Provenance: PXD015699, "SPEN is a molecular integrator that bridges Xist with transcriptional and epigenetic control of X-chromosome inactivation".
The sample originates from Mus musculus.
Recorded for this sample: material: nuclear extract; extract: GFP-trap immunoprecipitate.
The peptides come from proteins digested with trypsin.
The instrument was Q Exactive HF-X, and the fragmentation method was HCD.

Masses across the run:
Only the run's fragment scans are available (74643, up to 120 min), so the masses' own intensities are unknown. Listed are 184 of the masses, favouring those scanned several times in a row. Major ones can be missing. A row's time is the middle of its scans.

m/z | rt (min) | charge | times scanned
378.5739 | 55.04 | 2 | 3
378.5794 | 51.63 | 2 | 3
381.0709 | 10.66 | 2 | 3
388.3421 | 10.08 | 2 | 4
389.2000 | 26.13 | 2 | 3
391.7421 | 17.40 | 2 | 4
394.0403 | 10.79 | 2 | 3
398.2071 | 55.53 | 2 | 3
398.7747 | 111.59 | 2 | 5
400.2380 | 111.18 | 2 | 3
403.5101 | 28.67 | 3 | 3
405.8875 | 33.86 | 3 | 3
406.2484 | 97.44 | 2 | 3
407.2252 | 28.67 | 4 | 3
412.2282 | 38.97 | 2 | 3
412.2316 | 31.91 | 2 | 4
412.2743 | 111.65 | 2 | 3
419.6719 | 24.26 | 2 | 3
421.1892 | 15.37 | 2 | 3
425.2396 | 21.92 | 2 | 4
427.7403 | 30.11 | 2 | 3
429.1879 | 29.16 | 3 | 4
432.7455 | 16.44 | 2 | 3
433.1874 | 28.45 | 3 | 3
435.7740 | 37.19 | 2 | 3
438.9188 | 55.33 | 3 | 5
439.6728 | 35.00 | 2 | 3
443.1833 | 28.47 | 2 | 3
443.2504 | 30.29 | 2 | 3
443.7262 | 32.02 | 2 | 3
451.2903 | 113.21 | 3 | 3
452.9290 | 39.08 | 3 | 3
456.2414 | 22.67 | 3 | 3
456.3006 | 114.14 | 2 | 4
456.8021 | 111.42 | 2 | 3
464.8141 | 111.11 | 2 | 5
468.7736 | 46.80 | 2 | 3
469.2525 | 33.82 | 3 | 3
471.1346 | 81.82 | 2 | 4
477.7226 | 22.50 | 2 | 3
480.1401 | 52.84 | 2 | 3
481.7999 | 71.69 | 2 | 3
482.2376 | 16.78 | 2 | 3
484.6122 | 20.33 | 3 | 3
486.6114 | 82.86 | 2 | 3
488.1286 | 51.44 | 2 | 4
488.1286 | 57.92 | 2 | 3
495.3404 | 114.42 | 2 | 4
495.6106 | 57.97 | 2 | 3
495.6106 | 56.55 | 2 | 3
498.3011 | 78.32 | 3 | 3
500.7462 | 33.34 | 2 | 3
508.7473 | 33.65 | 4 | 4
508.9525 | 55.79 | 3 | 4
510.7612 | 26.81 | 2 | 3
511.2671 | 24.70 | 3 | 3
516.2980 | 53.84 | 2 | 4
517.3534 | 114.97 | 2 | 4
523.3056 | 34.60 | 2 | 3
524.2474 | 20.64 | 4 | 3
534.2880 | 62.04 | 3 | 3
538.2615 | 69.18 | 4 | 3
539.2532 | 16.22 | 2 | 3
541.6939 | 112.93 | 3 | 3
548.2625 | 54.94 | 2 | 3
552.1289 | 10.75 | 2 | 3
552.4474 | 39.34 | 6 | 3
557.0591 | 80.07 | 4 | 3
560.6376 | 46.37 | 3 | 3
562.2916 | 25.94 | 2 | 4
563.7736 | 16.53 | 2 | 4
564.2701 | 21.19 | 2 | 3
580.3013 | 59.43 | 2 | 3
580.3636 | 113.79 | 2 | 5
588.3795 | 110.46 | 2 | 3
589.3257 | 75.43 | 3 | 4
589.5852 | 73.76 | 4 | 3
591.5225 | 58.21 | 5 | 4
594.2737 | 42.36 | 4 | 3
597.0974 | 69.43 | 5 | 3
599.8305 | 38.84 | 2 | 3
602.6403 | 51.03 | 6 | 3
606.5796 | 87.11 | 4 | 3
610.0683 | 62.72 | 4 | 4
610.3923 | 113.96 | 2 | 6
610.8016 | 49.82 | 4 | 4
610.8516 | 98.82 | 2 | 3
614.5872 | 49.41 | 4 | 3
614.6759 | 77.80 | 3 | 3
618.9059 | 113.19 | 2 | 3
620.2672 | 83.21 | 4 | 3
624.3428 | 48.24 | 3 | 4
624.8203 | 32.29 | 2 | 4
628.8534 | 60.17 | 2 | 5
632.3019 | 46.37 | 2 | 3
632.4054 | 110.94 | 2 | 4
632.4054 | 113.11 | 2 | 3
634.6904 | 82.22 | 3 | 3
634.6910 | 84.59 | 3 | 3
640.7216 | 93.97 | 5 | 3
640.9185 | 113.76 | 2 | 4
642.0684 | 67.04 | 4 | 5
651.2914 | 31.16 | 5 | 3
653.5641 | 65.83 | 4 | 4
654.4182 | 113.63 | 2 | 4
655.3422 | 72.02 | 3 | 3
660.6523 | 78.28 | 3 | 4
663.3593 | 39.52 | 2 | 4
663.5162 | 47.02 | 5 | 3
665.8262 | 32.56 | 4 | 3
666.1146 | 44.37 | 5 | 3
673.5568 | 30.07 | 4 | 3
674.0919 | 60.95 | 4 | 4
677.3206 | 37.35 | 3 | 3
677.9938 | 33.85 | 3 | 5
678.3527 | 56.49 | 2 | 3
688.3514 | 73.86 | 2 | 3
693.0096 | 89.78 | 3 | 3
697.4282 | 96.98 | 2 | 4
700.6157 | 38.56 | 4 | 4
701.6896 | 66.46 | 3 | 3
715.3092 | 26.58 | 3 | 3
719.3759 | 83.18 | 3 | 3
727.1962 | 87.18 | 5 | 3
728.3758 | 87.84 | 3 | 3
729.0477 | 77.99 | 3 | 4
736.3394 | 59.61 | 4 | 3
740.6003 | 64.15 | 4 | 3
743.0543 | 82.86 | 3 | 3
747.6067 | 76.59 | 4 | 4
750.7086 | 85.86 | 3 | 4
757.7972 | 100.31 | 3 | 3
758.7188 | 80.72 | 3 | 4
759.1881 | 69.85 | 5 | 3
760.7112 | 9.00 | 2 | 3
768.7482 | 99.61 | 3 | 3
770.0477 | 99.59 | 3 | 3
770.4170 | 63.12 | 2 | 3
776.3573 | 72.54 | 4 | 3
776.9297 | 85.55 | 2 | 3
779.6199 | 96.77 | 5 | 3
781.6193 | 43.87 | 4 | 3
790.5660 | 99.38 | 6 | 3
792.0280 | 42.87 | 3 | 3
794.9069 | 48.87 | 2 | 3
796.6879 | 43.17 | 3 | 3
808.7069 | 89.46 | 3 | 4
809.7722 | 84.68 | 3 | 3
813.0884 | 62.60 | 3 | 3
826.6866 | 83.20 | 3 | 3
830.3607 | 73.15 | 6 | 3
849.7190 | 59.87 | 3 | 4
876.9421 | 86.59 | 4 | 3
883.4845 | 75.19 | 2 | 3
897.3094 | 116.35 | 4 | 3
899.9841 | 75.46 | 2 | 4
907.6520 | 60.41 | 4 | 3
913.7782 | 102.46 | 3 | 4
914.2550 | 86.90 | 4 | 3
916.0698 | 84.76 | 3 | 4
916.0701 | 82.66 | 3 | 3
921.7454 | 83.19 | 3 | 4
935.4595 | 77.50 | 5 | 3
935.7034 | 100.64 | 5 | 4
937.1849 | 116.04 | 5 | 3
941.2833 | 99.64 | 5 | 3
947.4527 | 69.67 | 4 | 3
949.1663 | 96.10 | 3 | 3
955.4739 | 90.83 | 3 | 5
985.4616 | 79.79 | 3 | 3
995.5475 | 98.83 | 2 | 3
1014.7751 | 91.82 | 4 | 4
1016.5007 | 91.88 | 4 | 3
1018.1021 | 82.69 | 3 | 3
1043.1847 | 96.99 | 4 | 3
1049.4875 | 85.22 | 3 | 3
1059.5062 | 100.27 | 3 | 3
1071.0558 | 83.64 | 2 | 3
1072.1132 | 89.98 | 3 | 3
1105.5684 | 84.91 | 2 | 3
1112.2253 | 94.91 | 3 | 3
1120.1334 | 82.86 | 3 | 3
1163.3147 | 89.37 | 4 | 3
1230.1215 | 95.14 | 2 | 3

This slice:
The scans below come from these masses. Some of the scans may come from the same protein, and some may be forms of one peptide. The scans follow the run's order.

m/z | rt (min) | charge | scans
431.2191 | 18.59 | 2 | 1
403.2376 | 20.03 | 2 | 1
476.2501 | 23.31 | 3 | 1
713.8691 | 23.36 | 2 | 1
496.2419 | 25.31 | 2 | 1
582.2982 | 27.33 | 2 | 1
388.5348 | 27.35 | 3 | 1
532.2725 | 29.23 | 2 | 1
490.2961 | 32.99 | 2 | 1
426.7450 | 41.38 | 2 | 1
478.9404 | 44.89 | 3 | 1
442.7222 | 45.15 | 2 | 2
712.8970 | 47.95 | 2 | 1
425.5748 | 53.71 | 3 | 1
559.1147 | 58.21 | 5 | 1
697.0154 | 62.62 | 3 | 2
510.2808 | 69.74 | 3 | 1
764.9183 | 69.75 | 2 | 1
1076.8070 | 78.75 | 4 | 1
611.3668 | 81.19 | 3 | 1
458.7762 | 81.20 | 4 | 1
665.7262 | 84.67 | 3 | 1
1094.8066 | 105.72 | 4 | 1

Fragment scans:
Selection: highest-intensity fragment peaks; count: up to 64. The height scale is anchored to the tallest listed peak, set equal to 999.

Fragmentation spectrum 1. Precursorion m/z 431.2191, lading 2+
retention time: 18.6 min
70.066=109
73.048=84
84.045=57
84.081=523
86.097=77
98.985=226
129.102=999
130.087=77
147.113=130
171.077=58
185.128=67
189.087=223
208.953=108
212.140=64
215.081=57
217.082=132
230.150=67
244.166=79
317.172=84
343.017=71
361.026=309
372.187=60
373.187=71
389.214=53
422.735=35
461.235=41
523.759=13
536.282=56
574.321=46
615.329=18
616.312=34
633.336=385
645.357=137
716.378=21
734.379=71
Proposed peptides:
1) SEALQGEK - 0.98
Protein: Terminal uridylyltransferase 4 (Tut4, B2RX14)
Matched peaks: 84.045 -> Imm-E-H2O, 84.081 -> Imm-K-NH3, 86.097 -> Imm-L/I, 129.102 -> y1-H2O+, 130.087 -> y1-NH3+, 147.113 -> y1+, 189.087 -> a2+, 217.082 -> b2+, 461.235 -> y4+, 574.321 -> y5+, 645.357 -> y6+

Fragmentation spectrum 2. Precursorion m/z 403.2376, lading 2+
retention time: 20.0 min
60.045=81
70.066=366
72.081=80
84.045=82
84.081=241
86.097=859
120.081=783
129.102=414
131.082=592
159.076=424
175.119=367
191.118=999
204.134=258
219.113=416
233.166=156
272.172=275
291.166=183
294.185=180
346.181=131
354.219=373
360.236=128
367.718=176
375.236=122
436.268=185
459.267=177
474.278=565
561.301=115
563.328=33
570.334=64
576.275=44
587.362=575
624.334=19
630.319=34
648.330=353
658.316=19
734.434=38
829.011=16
Proposed peptides:
1) AFINGRK - 0.95
Protein: Terminal uridylyltransferase 4 (Tut4, B2RX14)
Matched peaks: 84.081 -> Imm-K-NH3, 86.097 -> Imm-L/I, 120.081 -> Imm-F, 129.102 -> y1-H2O+, 191.118 -> a2+, 219.113 -> b2+, 294.185 -> y5++, 360.236 -> y3+, 367.718 -> y6++, 474.278 -> y4+, 570.334 -> y5-NH3+, 587.362 -> y5+, 734.434 -> y6+

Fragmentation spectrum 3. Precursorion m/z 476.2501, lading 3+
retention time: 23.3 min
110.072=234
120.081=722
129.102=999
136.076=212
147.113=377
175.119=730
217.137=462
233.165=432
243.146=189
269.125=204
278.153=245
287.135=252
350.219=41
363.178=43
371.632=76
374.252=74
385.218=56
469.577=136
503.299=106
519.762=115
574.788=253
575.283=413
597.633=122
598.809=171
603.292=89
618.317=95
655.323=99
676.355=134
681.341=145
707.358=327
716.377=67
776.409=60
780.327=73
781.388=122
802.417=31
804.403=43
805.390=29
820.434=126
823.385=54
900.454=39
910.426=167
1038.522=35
Proposed peptides:
1) FIQKEYDEKAR - 0.99
Protein: Terminal uridylyltransferase 4 (Tut4, B2RX14)
Matched peaks: 120.081 -> Imm-F, 136.076 -> Imm-Y, 175.119 -> y1+, 233.165 -> a2+, 243.146 -> b2-H2O+, 374.252 -> y3+, 503.299 -> y4+, 519.762 -> y8++, 574.788 -> y9-H2O++, 575.283 -> y9-NH3++, 618.317 -> y5+, 781.388 -> y6+, 910.426 -> y7+, 1038.522 -> y8+

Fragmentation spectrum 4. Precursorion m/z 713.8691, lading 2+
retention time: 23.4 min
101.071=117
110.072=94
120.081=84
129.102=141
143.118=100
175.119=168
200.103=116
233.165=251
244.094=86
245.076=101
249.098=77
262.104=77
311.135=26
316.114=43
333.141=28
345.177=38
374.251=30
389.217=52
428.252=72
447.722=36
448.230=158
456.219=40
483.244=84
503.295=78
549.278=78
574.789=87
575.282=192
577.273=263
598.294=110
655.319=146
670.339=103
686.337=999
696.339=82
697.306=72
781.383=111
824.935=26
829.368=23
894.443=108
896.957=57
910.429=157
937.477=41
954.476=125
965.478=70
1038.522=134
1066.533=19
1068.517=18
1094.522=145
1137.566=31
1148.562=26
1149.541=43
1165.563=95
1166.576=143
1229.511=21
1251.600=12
The same neutral mass as scan 3, at another charge and at about the same time. The peaks in common include scan 3's y1+, y3+, y4+, y6+, y7+ and y8+.
Proposed peptides:
1) FIQKEYDEKAR - 0.99
Protein: Terminal uridylyltransferase 4 (Tut4, B2RX14)
Matched peaks: 101.071 -> Imm-Q, 120.081 -> Imm-F, 175.119 -> y1+, 233.165 -> a2+, 374.251 -> y3+, 389.217 -> b3+, 503.295 -> y4+, 574.789 -> y9-H2O++, 575.282 -> y9-NH3++, 781.383 -> y6+, 910.429 -> y7+, 1038.522 -> y8+, 1148.562 -> y9-H2O+, 1166.576 -> y9+

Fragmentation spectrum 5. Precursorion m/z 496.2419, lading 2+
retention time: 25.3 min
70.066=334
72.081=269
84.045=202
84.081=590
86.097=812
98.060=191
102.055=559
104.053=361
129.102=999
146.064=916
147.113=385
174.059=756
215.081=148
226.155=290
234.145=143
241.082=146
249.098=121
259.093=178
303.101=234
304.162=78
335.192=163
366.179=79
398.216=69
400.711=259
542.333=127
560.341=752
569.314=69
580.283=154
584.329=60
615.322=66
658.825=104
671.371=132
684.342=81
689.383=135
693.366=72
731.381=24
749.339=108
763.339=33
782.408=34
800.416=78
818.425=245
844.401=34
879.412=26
Proposed peptides:
1) [Acetyl]-MEEPKTSK - 0.99
Protein: Terminal uridylyltransferase 4 (Tut4, B2RX14)
Matched peaks: 70.066 -> Imm-P, 84.045 -> Imm-E-H2O, 84.081 -> Imm-K-NH3, 102.055 -> Imm-E, 104.053 -> Imm-M, 129.102 -> y1-H2O+, 146.064 -> a1+, 147.113 -> y1+, 174.059 -> b1+, 226.155 -> internal PK, 234.145 -> y2+, 241.082 -> internal EE-H2O, 259.093 -> internal EE, 303.101 -> b2+, 335.192 -> y3+, 400.711 -> y7-H2O++, 542.333 -> y5-H2O+, 560.341 -> y5+, 671.371 -> y6-H2O+, 689.383 -> y6+, 800.416 -> y7-H2O+, 818.425 -> y7+

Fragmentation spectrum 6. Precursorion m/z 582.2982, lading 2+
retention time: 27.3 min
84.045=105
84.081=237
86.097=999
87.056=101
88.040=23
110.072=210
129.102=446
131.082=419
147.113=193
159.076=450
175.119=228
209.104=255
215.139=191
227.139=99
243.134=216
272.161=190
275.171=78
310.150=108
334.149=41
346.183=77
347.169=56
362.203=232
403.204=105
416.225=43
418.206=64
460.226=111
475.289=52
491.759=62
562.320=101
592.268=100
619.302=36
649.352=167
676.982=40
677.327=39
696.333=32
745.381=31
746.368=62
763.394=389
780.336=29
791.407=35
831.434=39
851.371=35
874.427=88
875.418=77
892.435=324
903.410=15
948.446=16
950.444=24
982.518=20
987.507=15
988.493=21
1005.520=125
Proposed peptides:
1) SALENSSLSQK - 0.99
Protein: Terminal uridylyltransferase 4 (Tut4, B2RX14)
Matched peaks: 84.045 -> Imm-E-H2O, 84.081 -> Imm-K-NH3, 86.097 -> Imm-L/I, 87.056 -> Imm-N, 129.102 -> y1-H2O+, 131.082 -> a2+, 147.113 -> y1+, 159.076 -> b2+, 215.139 -> internal LE-CO, 243.134 -> internal LE, 272.161 -> b3+, 275.171 -> y2+, 362.203 -> y3+, 475.289 -> y4+, 562.320 -> y5+, 649.352 -> y6+, 745.381 -> y7-H2O+, 746.368 -> y7-NH3+, 763.394 -> y7+, 874.427 -> y8-H2O+, 875.418 -> y8-NH3+, 892.435 -> y8+, 987.507 -> y9-H2O+, 988.493 -> y9-NH3+, 1005.520 -> y9+

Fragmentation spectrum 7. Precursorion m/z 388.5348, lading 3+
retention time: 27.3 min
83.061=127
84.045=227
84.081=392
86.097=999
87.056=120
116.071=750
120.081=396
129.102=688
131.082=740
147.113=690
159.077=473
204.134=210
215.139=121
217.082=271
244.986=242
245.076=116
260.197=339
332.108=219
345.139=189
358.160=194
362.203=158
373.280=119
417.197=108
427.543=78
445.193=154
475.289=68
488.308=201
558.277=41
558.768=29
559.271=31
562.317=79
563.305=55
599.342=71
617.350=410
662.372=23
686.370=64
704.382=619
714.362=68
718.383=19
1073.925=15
The same neutral mass as scan 6, at another charge and at about the same time. Recurring here: that scan's b2+, y1+, y3+, y4+ and y5+.
Proposed peptides:
1) SALENSSLSQK - 0.99
Protein: Terminal uridylyltransferase 4 (Tut4, B2RX14)
Matched peaks: 84.045 -> Imm-E-H2O, 84.081 -> Imm-K-NH3, 86.097 -> Imm-L/I, 87.056 -> Imm-N, 129.102 -> y1-H2O+, 131.082 -> a2+, 147.113 -> y1+, 159.077 -> b2+, 362.203 -> y3+, 475.289 -> y4+, 562.317 -> y5+

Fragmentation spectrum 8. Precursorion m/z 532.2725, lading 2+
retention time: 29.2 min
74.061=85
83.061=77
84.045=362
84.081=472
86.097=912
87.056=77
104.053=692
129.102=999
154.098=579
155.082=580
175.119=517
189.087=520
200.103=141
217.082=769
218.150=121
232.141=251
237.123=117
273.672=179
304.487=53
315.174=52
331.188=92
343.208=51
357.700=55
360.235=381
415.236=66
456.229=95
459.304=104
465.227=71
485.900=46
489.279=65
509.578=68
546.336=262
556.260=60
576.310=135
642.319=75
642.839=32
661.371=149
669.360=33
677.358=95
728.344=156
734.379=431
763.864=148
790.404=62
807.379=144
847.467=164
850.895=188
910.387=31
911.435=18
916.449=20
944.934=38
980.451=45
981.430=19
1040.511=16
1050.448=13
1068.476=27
Proposed peptides:
1) SEIGTSSLNR - 0.99
Protein: Terminal uridylyltransferase 4 (Tut4, B2RX14)
Matched peaks: 74.061 -> Imm-T, 84.045 -> Imm-E-H2O, 86.097 -> Imm-L/I, 87.056 -> Imm-N, 175.119 -> y1+, 189.087 -> a2+, 217.082 -> b2+, 489.279 -> y4+, 576.310 -> y5+, 677.358 -> y6+, 734.379 -> y7+, 847.467 -> y8+

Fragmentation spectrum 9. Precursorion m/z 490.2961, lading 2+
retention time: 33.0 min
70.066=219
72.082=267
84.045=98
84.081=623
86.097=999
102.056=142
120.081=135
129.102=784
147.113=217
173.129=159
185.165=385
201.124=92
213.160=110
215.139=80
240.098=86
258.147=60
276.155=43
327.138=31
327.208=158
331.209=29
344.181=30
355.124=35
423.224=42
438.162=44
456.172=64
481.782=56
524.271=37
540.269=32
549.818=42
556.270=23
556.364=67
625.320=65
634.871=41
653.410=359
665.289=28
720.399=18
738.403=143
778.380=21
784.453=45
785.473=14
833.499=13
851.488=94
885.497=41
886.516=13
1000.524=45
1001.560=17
Proposed peptides:
1) KLLTTFEK - 0.99
Protein: Terminal uridylyltransferase 4 (Tut4, B2RX14)
Matched peaks: 84.045 -> Imm-E-H2O, 84.081 -> Imm-K-NH3, 86.097 -> Imm-L/I, 102.056 -> Imm-E, 120.081 -> Imm-F, 129.102 -> y1-H2O+, 147.113 -> y1+, 258.147 -> y2-H2O+, 276.155 -> y2+, 423.224 -> y3+, 481.782 -> prec-NH3++, 524.271 -> y4+, 625.320 -> y5+, 720.399 -> y6-H2O+, 738.403 -> y6+, 851.488 -> y7+
Probably mixed in: IVEQDTMPPKGVR, 3+, precursor 490.60. Ions: 213.160 -> b2+, 331.209 -> y3+, 653.410 -> y6+, 784.453 -> y7+, 885.497 -> y8+, 1000.524 -> y9+

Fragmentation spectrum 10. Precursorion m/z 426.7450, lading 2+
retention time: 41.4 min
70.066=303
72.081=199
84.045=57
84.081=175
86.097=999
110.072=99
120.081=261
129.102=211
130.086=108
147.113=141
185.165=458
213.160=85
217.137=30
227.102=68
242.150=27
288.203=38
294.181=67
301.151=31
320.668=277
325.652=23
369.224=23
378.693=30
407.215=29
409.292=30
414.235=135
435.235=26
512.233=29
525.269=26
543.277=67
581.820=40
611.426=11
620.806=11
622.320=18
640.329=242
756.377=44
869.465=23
Proposed peptides:
1) IVKYSDK - 0.25
Protein: Oncofetal antigen (Ofa, Q60626), if the peptide is right
Matched peaks: 72.081 -> Imm-V, 84.081 -> Imm-K-NH3, 86.097 -> Imm-L/I, 129.102 -> y1-H2O+, 130.086 -> y1-NH3+, 147.113 -> y1+, 185.165 -> a2+, 213.160 -> b2+, 320.668 -> y5++, 512.233 -> y4+, 622.320 -> y5-H2O+, 640.329 -> y5+

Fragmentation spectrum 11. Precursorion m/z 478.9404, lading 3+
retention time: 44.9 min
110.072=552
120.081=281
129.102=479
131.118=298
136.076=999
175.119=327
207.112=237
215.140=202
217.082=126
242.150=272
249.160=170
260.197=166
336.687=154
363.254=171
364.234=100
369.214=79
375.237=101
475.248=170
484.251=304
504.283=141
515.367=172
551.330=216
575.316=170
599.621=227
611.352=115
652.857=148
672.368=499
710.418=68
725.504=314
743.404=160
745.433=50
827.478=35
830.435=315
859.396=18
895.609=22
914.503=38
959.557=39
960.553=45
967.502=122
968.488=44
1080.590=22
Proposed peptides:
1) LQLIHSAPAESLR - 0.99
Protein: Fanconi-associated nuclease 1 (Fan1, Q69ZT1)
Matched peaks: 110.072 -> Imm-H, 175.119 -> y1+, 217.082 -> internal ES, 242.150 -> b2+, 336.687 -> y6++, 364.234 -> internal LIH, 375.237 -> y3+, 475.248 -> y9-H2O++, 484.251 -> y9++, 504.283 -> y4+, 575.316 -> y5+, 652.857 -> y12-NH3++, 672.368 -> y6+, 743.404 -> y7+, 745.433 -> b7-H2O+, 830.435 -> y8+, 914.503 -> b9-NH3+, 967.502 -> y9+, 1080.590 -> y10+
Probably mixed in: KNPSIAVPIVLKR, 3+, precursor 478.98. Ions: 515.367 -> y4+, 611.352 -> b6+, 710.418 -> b7+, 725.504 -> y6+, 895.609 -> y8+

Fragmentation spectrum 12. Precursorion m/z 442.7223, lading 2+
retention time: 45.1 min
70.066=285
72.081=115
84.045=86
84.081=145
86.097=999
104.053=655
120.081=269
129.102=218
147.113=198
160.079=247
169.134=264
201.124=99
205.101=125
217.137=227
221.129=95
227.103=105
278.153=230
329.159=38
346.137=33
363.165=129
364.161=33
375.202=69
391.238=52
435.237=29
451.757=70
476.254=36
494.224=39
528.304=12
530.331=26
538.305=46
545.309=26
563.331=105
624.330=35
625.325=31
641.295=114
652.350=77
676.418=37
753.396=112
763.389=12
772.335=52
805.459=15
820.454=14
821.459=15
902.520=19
Proposed peptides:
1) MTNFIMK - 0.99
Protein: Terminal uridylyltransferase 4 (Tut4, B2RX14) (or a close relative)
Matched peaks: 84.081 -> Imm-K-NH3, 86.097 -> Imm-L/I, 104.053 -> Imm-M, 120.081 -> Imm-F, 129.102 -> y1-H2O+, 147.113 -> y1+, 205.101 -> a2+, 278.153 -> y2+, 363.165 -> internal TNF, 375.202 -> internal NFI, 391.238 -> y3+, 476.254 -> internal TNFI, 538.305 -> y4+, 652.350 -> y5+, 753.396 -> y6+

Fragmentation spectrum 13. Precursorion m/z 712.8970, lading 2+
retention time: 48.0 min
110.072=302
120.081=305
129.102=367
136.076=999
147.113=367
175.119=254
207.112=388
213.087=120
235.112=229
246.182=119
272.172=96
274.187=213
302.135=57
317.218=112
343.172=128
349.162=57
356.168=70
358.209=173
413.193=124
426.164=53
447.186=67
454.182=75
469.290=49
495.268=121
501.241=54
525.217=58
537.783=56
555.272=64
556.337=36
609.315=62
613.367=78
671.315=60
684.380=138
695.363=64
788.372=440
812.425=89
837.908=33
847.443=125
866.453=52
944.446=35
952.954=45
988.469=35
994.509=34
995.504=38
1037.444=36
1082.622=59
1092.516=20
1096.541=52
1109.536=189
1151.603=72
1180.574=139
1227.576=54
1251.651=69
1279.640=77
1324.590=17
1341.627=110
Proposed peptides:
1) RADVGLAEPLEVR - 0.90
Protein: Fanconi-associated nuclease 1 (Fan1, Q69ZT1)
Matched peaks: 175.119 -> y1+, 274.187 -> y2+, 343.172 -> b3+, 613.367 -> y5+, 812.425 -> b8+, 1082.622 -> y10+, 1151.603 -> b11+, 1251.651 -> y12-NH3+
Probably mixed in: RAQLSQYFDAVK, 2+, precursor 713.38. Ions: 147.113 -> y1+, 246.182 -> y2+, 317.218 -> y3+, 469.290 -> b4+, 684.380 -> b6+, 847.443 -> b7+, 994.509 -> b8+, 1109.536 -> b9+, 1180.574 -> b10+, 1279.640 -> b11+

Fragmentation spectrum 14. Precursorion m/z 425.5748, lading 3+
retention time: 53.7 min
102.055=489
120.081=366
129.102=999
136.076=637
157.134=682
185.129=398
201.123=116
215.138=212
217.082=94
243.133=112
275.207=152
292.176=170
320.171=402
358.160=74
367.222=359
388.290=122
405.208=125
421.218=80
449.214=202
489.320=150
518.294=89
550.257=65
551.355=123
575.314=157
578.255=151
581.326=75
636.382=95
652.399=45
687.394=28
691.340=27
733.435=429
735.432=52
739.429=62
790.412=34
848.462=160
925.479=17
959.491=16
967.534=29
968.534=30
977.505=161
Proposed peptides:
1) IAIEDPFSVKR - 0.99
Protein: Terminal uridylyltransferase 4 (Tut4, B2RX14)
Matched peaks: 102.055 -> Imm-E, 120.081 -> Imm-F, 157.134 -> a2+, 185.129 -> b2+, 358.160 -> internal IED, 367.222 -> y6++, 489.320 -> y4+, 636.382 -> y5+, 733.435 -> y6+, 848.462 -> y7+, 959.491 -> y8-H2O+, 977.505 -> y8+

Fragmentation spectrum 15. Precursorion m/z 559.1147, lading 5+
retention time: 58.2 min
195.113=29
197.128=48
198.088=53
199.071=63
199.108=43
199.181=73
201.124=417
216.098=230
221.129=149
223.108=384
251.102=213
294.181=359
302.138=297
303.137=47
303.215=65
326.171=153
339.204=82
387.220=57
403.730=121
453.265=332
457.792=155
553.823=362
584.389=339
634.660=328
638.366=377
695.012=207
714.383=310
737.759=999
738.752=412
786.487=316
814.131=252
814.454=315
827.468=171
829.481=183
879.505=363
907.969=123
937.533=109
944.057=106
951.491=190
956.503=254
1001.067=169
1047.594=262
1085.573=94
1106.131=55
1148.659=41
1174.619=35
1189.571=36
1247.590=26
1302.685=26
Proposed peptides:
1) KTVFQPVHPIQPIQMPAFTTVQRK - 0.60
Protein: CCR4-NOT transcription complex subunit 10 (Cnot10, Q8BH15), if the peptide is right
Matched peaks: 303.215 -> y2+, 638.366 -> b11++, 879.505 -> y7+, 937.533 -> b8+, 1047.594 -> y9+

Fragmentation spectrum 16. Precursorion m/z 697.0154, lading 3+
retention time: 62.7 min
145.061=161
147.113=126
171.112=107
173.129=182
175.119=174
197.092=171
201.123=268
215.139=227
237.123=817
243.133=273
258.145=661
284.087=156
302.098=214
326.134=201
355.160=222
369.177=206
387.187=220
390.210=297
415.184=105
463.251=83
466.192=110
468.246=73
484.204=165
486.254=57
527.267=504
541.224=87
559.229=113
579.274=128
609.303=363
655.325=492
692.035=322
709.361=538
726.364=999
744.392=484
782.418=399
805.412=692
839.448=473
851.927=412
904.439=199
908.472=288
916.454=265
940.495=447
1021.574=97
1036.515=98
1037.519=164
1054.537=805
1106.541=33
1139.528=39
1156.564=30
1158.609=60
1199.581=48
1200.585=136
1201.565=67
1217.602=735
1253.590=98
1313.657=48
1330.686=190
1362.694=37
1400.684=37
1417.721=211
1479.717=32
Proposed peptides:
1) SGLEGDISLYNTLAQHNTR - 0.99
Protein: Terminal uridylyltransferase 4 (Tut4, B2RX14)
Matched peaks: 145.061 -> b2+, 171.112 -> internal GL, 173.129 -> internal IS-CO, 175.119 -> y1+, 201.123 -> internal IS, 215.139 -> internal TL, 243.133 -> internal LE, 258.145 -> b3+, 284.087 -> internal EGD-H2O, 302.098 -> internal EGD, 369.177 -> b4-H2O+, 387.187 -> b4+, 390.210 -> y3+, 415.184 -> internal LEGD, 527.267 -> y4+, 541.224 -> b6-H2O+, 609.303 -> y10++, 655.325 -> y5+, 709.361 -> y12++, 726.364 -> y6+, 839.448 -> y7+, 851.927 -> y15++, 916.454 -> y16++, 940.495 -> y8+, 1037.519 -> y9-NH3+, 1054.537 -> y9+, 1199.581 -> y10-H2O+, 1200.585 -> y10-NH3+, 1217.602 -> y10+, 1313.657 -> y11-NH3+, 1330.686 -> y11+, 1400.684 -> y12-NH3+, 1417.721 -> y12+

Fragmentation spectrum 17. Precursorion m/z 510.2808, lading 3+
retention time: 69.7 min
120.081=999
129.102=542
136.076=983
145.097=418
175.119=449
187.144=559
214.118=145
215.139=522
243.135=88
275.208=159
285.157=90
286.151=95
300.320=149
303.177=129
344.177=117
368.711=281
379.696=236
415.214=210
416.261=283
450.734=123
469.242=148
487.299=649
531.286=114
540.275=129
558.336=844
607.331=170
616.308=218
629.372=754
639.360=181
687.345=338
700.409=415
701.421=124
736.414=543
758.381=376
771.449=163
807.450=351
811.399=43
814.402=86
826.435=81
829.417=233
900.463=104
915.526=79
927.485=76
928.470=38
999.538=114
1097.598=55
Proposed peptides:
1) FPASAAAAAAAAAALQR - 0.98
Protein: Transcription factor Sp5 (Sp5, Q9JHX2)
Matched peaks: 120.081 -> Imm-F, 175.119 -> y1+, 214.118 -> internal AAA, 285.157 -> internal AAAA, 286.151 -> y2-NH3+, 303.177 -> y2+, 416.261 -> y3+, 469.242 -> internal PASAAA, 487.299 -> y4+, 558.336 -> y5+, 607.331 -> y14++, 616.308 -> b7+, 629.372 -> y6+, 687.345 -> b8+, 700.409 -> y7+, 758.381 -> b9+, 771.449 -> y8+, 829.417 -> b10+, 900.463 -> b11+

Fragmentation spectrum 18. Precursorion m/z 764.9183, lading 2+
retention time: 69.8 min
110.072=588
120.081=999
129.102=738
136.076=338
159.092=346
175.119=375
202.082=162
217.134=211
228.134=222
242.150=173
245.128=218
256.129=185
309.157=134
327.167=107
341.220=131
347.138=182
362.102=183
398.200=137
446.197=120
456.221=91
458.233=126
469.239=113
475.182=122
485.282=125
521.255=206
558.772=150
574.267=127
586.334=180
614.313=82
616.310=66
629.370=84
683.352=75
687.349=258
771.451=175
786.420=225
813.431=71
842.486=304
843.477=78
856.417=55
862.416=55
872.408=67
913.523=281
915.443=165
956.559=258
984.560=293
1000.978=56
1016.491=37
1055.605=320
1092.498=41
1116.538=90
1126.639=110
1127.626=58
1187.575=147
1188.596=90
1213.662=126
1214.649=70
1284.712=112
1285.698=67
The same neutral mass as scan 17, at another charge and at about the same time. Recurring here: that scan's b7+, b8+, y1+, y6+ and y8+.
Proposed peptides:
1) FPASAAAAAAAAAALQR - 0.99
Protein: Transcription factor Sp5 (Sp5, Q9JHX2)
Matched peaks: 120.081 -> Imm-F, 175.119 -> y1+, 217.134 -> a2+, 245.128 -> b2+, 256.129 -> internal PAS, 327.167 -> internal PASA, 456.221 -> b5-H2O+, 469.239 -> internal PASAAA, 616.310 -> b7+, 629.370 -> y6+, 687.349 -> b8+, 771.451 -> y8+, 842.486 -> y9+, 913.523 -> y10+, 984.560 -> y11+, 1055.605 -> y12+, 1126.639 -> y13+, 1213.662 -> y14+, 1284.712 -> y15+

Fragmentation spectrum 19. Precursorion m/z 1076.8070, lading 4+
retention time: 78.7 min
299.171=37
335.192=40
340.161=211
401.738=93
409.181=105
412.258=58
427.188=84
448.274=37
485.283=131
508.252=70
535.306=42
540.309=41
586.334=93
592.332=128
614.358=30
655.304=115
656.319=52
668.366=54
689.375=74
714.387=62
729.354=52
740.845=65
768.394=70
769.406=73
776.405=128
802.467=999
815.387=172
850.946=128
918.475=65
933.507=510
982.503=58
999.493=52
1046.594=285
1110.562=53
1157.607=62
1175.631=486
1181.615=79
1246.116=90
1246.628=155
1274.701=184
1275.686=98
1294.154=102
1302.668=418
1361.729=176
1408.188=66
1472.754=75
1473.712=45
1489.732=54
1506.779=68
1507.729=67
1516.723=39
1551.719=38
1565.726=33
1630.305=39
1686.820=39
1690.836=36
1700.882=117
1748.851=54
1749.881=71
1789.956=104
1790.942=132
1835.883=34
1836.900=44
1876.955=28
Proposed peptides:
1) LGIQQQTSPYFKDALVSKDQNELPNQSVEIMPLGSLTSK - 0.99
Protein: Fanconi-associated nuclease 1 (Fan1, Q69ZT1)
Matched peaks: 299.171 -> internal GIQ, 335.192 -> y3+, 340.161 -> internal PNQ, 401.738 -> y8++, 412.258 -> b4+, 448.274 -> y4+, 535.306 -> y5+, 540.309 -> b5+, 592.332 -> y6+, 655.304 -> internal PNQSVE, 668.366 -> b6+, 769.406 -> b7+, 802.467 -> y8+, 850.946 -> y16++, 933.507 -> y9+, 1046.594 -> y10+, 1157.607 -> y11-H2O+, 1175.631 -> y11+, 1181.615 -> b21++, 1246.116 -> b22++, 1246.628 -> b11-NH3+, 1274.701 -> y12+, 1294.154 -> b23-NH3++, 1302.668 -> b23++, 1361.729 -> y13+, 1472.754 -> y14-NH3+, 1489.732 -> b13-NH3+, 1506.779 -> b13+, 1700.882 -> y16+, 1789.956 -> b16+, 1876.955 -> b17+

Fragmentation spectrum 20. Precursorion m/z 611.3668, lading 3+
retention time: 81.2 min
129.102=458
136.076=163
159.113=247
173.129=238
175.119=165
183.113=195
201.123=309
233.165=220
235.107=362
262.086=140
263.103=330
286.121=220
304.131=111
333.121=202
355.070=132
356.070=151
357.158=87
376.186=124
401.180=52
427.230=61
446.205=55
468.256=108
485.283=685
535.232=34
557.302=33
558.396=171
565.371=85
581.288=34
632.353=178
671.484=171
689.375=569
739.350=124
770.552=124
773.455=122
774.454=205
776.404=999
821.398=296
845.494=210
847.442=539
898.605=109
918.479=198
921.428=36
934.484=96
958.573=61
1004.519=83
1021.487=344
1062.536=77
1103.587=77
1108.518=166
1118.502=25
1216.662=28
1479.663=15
Proposed peptides:
1) MNHPDLLIQVLGILKK - 0.90
Protein: Terminal uridylyltransferase 4 (Tut4, B2RX14)
Matched peaks: 129.102 -> y1-H2O+, 558.396 -> y5+, 671.484 -> y6+, 770.552 -> y7+, 821.398 -> b7+, 898.605 -> y8+, 934.484 -> b8+, 1062.536 -> b9+
Probably mixed in: SVVANFIVKDLLMNDR, 3+, precursor 612.00. Ions: 175.119 -> y1+, 535.232 -> y4+, 958.573 -> b9+, 1004.519 -> y8+, 1103.587 -> y9+

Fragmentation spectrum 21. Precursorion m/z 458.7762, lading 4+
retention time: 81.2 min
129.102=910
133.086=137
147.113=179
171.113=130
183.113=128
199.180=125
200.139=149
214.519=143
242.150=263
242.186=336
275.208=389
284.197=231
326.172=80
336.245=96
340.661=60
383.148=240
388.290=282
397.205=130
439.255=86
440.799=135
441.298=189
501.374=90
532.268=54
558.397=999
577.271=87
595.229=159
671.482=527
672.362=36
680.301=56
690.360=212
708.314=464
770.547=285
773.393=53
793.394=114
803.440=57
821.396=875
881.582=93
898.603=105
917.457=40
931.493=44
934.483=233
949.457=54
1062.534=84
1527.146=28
Same neutral mass as scan 20, in a different charge state and at about the same time. The peaks in common include scan 20's b7+, b8+, b9+, y5+, y6+, y7+ and y8+.
Proposed peptides:
1) MNHPDLLIQVLGILKK - 0.99
Protein: Terminal uridylyltransferase 4 (Tut4, B2RX14)
Matched peaks: 129.102 -> y1-H2O+, 147.113 -> y1+, 171.113 -> internal LG, 242.150 -> internal IQ, 242.186 -> internal LK, 275.208 -> y2+, 284.197 -> internal LGI, 326.172 -> internal PDL, 336.245 -> y6++, 383.148 -> b3+, 388.290 -> y3+, 439.255 -> internal PDLL, 441.298 -> y8-NH3++, 501.374 -> y4+, 558.397 -> y5+, 595.229 -> b5+, 671.482 -> y6+, 708.314 -> b6+, 770.547 -> y7+, 821.396 -> b7+, 881.582 -> y8-NH3+, 898.603 -> y8+, 917.457 -> b8-NH3+, 934.483 -> b8+, 1062.534 -> b9+

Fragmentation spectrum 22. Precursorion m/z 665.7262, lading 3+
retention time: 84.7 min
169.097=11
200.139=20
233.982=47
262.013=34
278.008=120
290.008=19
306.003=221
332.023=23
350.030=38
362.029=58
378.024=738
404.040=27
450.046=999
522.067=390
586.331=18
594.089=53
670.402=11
Proposed peptides:
1) NIPAFLPNVLSLKEALQK - 0.60
Protein: Lysine-specific demethylase 5A (Kdm5a, Q3UXZ9), if the peptide is right
Matched peaks: 200.139 -> a2+, 670.402 -> y12++

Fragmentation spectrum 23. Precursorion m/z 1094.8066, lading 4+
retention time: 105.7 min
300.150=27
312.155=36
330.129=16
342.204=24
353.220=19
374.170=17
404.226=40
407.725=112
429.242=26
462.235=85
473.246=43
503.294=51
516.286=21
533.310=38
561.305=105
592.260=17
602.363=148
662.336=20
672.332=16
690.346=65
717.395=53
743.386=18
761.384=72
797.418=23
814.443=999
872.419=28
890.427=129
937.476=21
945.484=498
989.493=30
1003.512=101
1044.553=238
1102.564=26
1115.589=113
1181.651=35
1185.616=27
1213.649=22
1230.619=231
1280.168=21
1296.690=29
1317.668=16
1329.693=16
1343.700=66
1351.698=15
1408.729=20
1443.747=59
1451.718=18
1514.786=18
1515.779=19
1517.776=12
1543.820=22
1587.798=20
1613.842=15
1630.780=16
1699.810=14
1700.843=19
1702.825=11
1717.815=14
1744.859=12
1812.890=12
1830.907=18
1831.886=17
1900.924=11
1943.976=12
Proposed peptides:
1) GLQYVEAEISINEDGTVFDGRPIESLSLIDAVMPDVVQTR - 0.90
Protein: F-box-like/WD repeat-containing protein TBL1X (Tbl1x, Q9QXE7)
Matched peaks: 312.155 -> internal PDV, 330.129 -> internal EAE, 342.204 -> internal LID, 404.226 -> y3+, 407.725 -> y7++, 462.235 -> b4+, 473.246 -> y8++, 503.294 -> y4+, 533.310 -> a5+, 561.305 -> b5+, 602.363 -> y5+, 672.332 -> b6-H2O+, 690.346 -> b6+, 717.395 -> y6+, 761.384 -> b7+, 797.418 -> y7-NH3+, 814.443 -> y7+, 872.419 -> b8-H2O+, 890.427 -> b8+, 945.484 -> y8+, 1003.512 -> b9+, 1044.553 -> y9+, 1115.589 -> y10+, 1185.616 -> b11-H2O+, 1230.619 -> y11+, 1317.668 -> b12+, 1343.700 -> y12+, 1451.718 -> b27-H2O++, 1543.820 -> y14+

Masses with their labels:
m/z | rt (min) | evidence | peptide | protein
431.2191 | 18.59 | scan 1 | SEALQGEK | Tut4
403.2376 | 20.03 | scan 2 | AFINGRK | Tut4
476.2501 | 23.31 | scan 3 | FIQKEYDEKAR | Tut4
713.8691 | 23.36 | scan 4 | FIQKEYDEKAR | Tut4
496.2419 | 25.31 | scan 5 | [Acetyl]-MEEPKTSK | Tut4
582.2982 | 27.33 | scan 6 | SALENSSLSQK | Tut4
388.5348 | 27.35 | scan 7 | SALENSSLSQK | Tut4
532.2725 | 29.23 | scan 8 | SEIGTSSLNR | Tut4
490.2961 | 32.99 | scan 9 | KLLTTFEK | Tut4
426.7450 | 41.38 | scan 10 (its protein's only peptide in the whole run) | IVKYSDK (only a guess) | Ofa, if the peptide is right (rests on one peptide)
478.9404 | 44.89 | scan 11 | LQLIHSAPAESLR | Fan1
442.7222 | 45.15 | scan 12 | MTNFIMK | Tut4 (or a close relative)
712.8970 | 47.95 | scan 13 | RADVGLAEPLEVR | Fan1
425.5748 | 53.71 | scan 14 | IAIEDPFSVKR | Tut4
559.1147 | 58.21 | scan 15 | KTVFQPVHPIQPIQMPAFTTVQRK (uncertain) | Cnot10, if the peptide is right
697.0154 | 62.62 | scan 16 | SGLEGDISLYNTLAQHNTR | Tut4
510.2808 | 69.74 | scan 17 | FPASAAAAAAAAAALQR | Sp5
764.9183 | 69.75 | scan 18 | FPASAAAAAAAAAALQR | Sp5
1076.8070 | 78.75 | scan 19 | LGIQQQTSPYFKDALVSKDQNELPNQSVEIMPLGSLTSK | Fan1
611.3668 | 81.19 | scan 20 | MNHPDLLIQVLGILKK | Tut4
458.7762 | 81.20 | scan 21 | MNHPDLLIQVLGILKK | Tut4
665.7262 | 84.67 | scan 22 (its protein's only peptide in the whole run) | NIPAFLPNVLSLKEALQK (uncertain) | Kdm5a, if the peptide is right (rests on one peptide)
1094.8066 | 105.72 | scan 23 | GLQYVEAEISINEDGTVFDGRPIESLSLIDAVMPDVVQTR | Tbl1x

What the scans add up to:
- Scans 1, 2, 3, 4, 5, 6, 7, 8, 9, 12, 14, 16, 20 and 21: 11 peptides of Terminal uridylyltransferase 4 (Tut4, B2RX14). These scans cover residues 1-8, 41-50, 216-234, 443-458, 691-701, 999-1009, 1082-1100, 1230-1237 and 1264-1277 of its 1644 residues. 1 of the peptides could also come from a close relative.
- Scans 11, 13 and 19: 3 peptides of Fanconi-associated nuclease 1 (Fan1, Q69ZT1). These scans cover residues 121-159, 289-301 and 890-902 of its 1020 residues.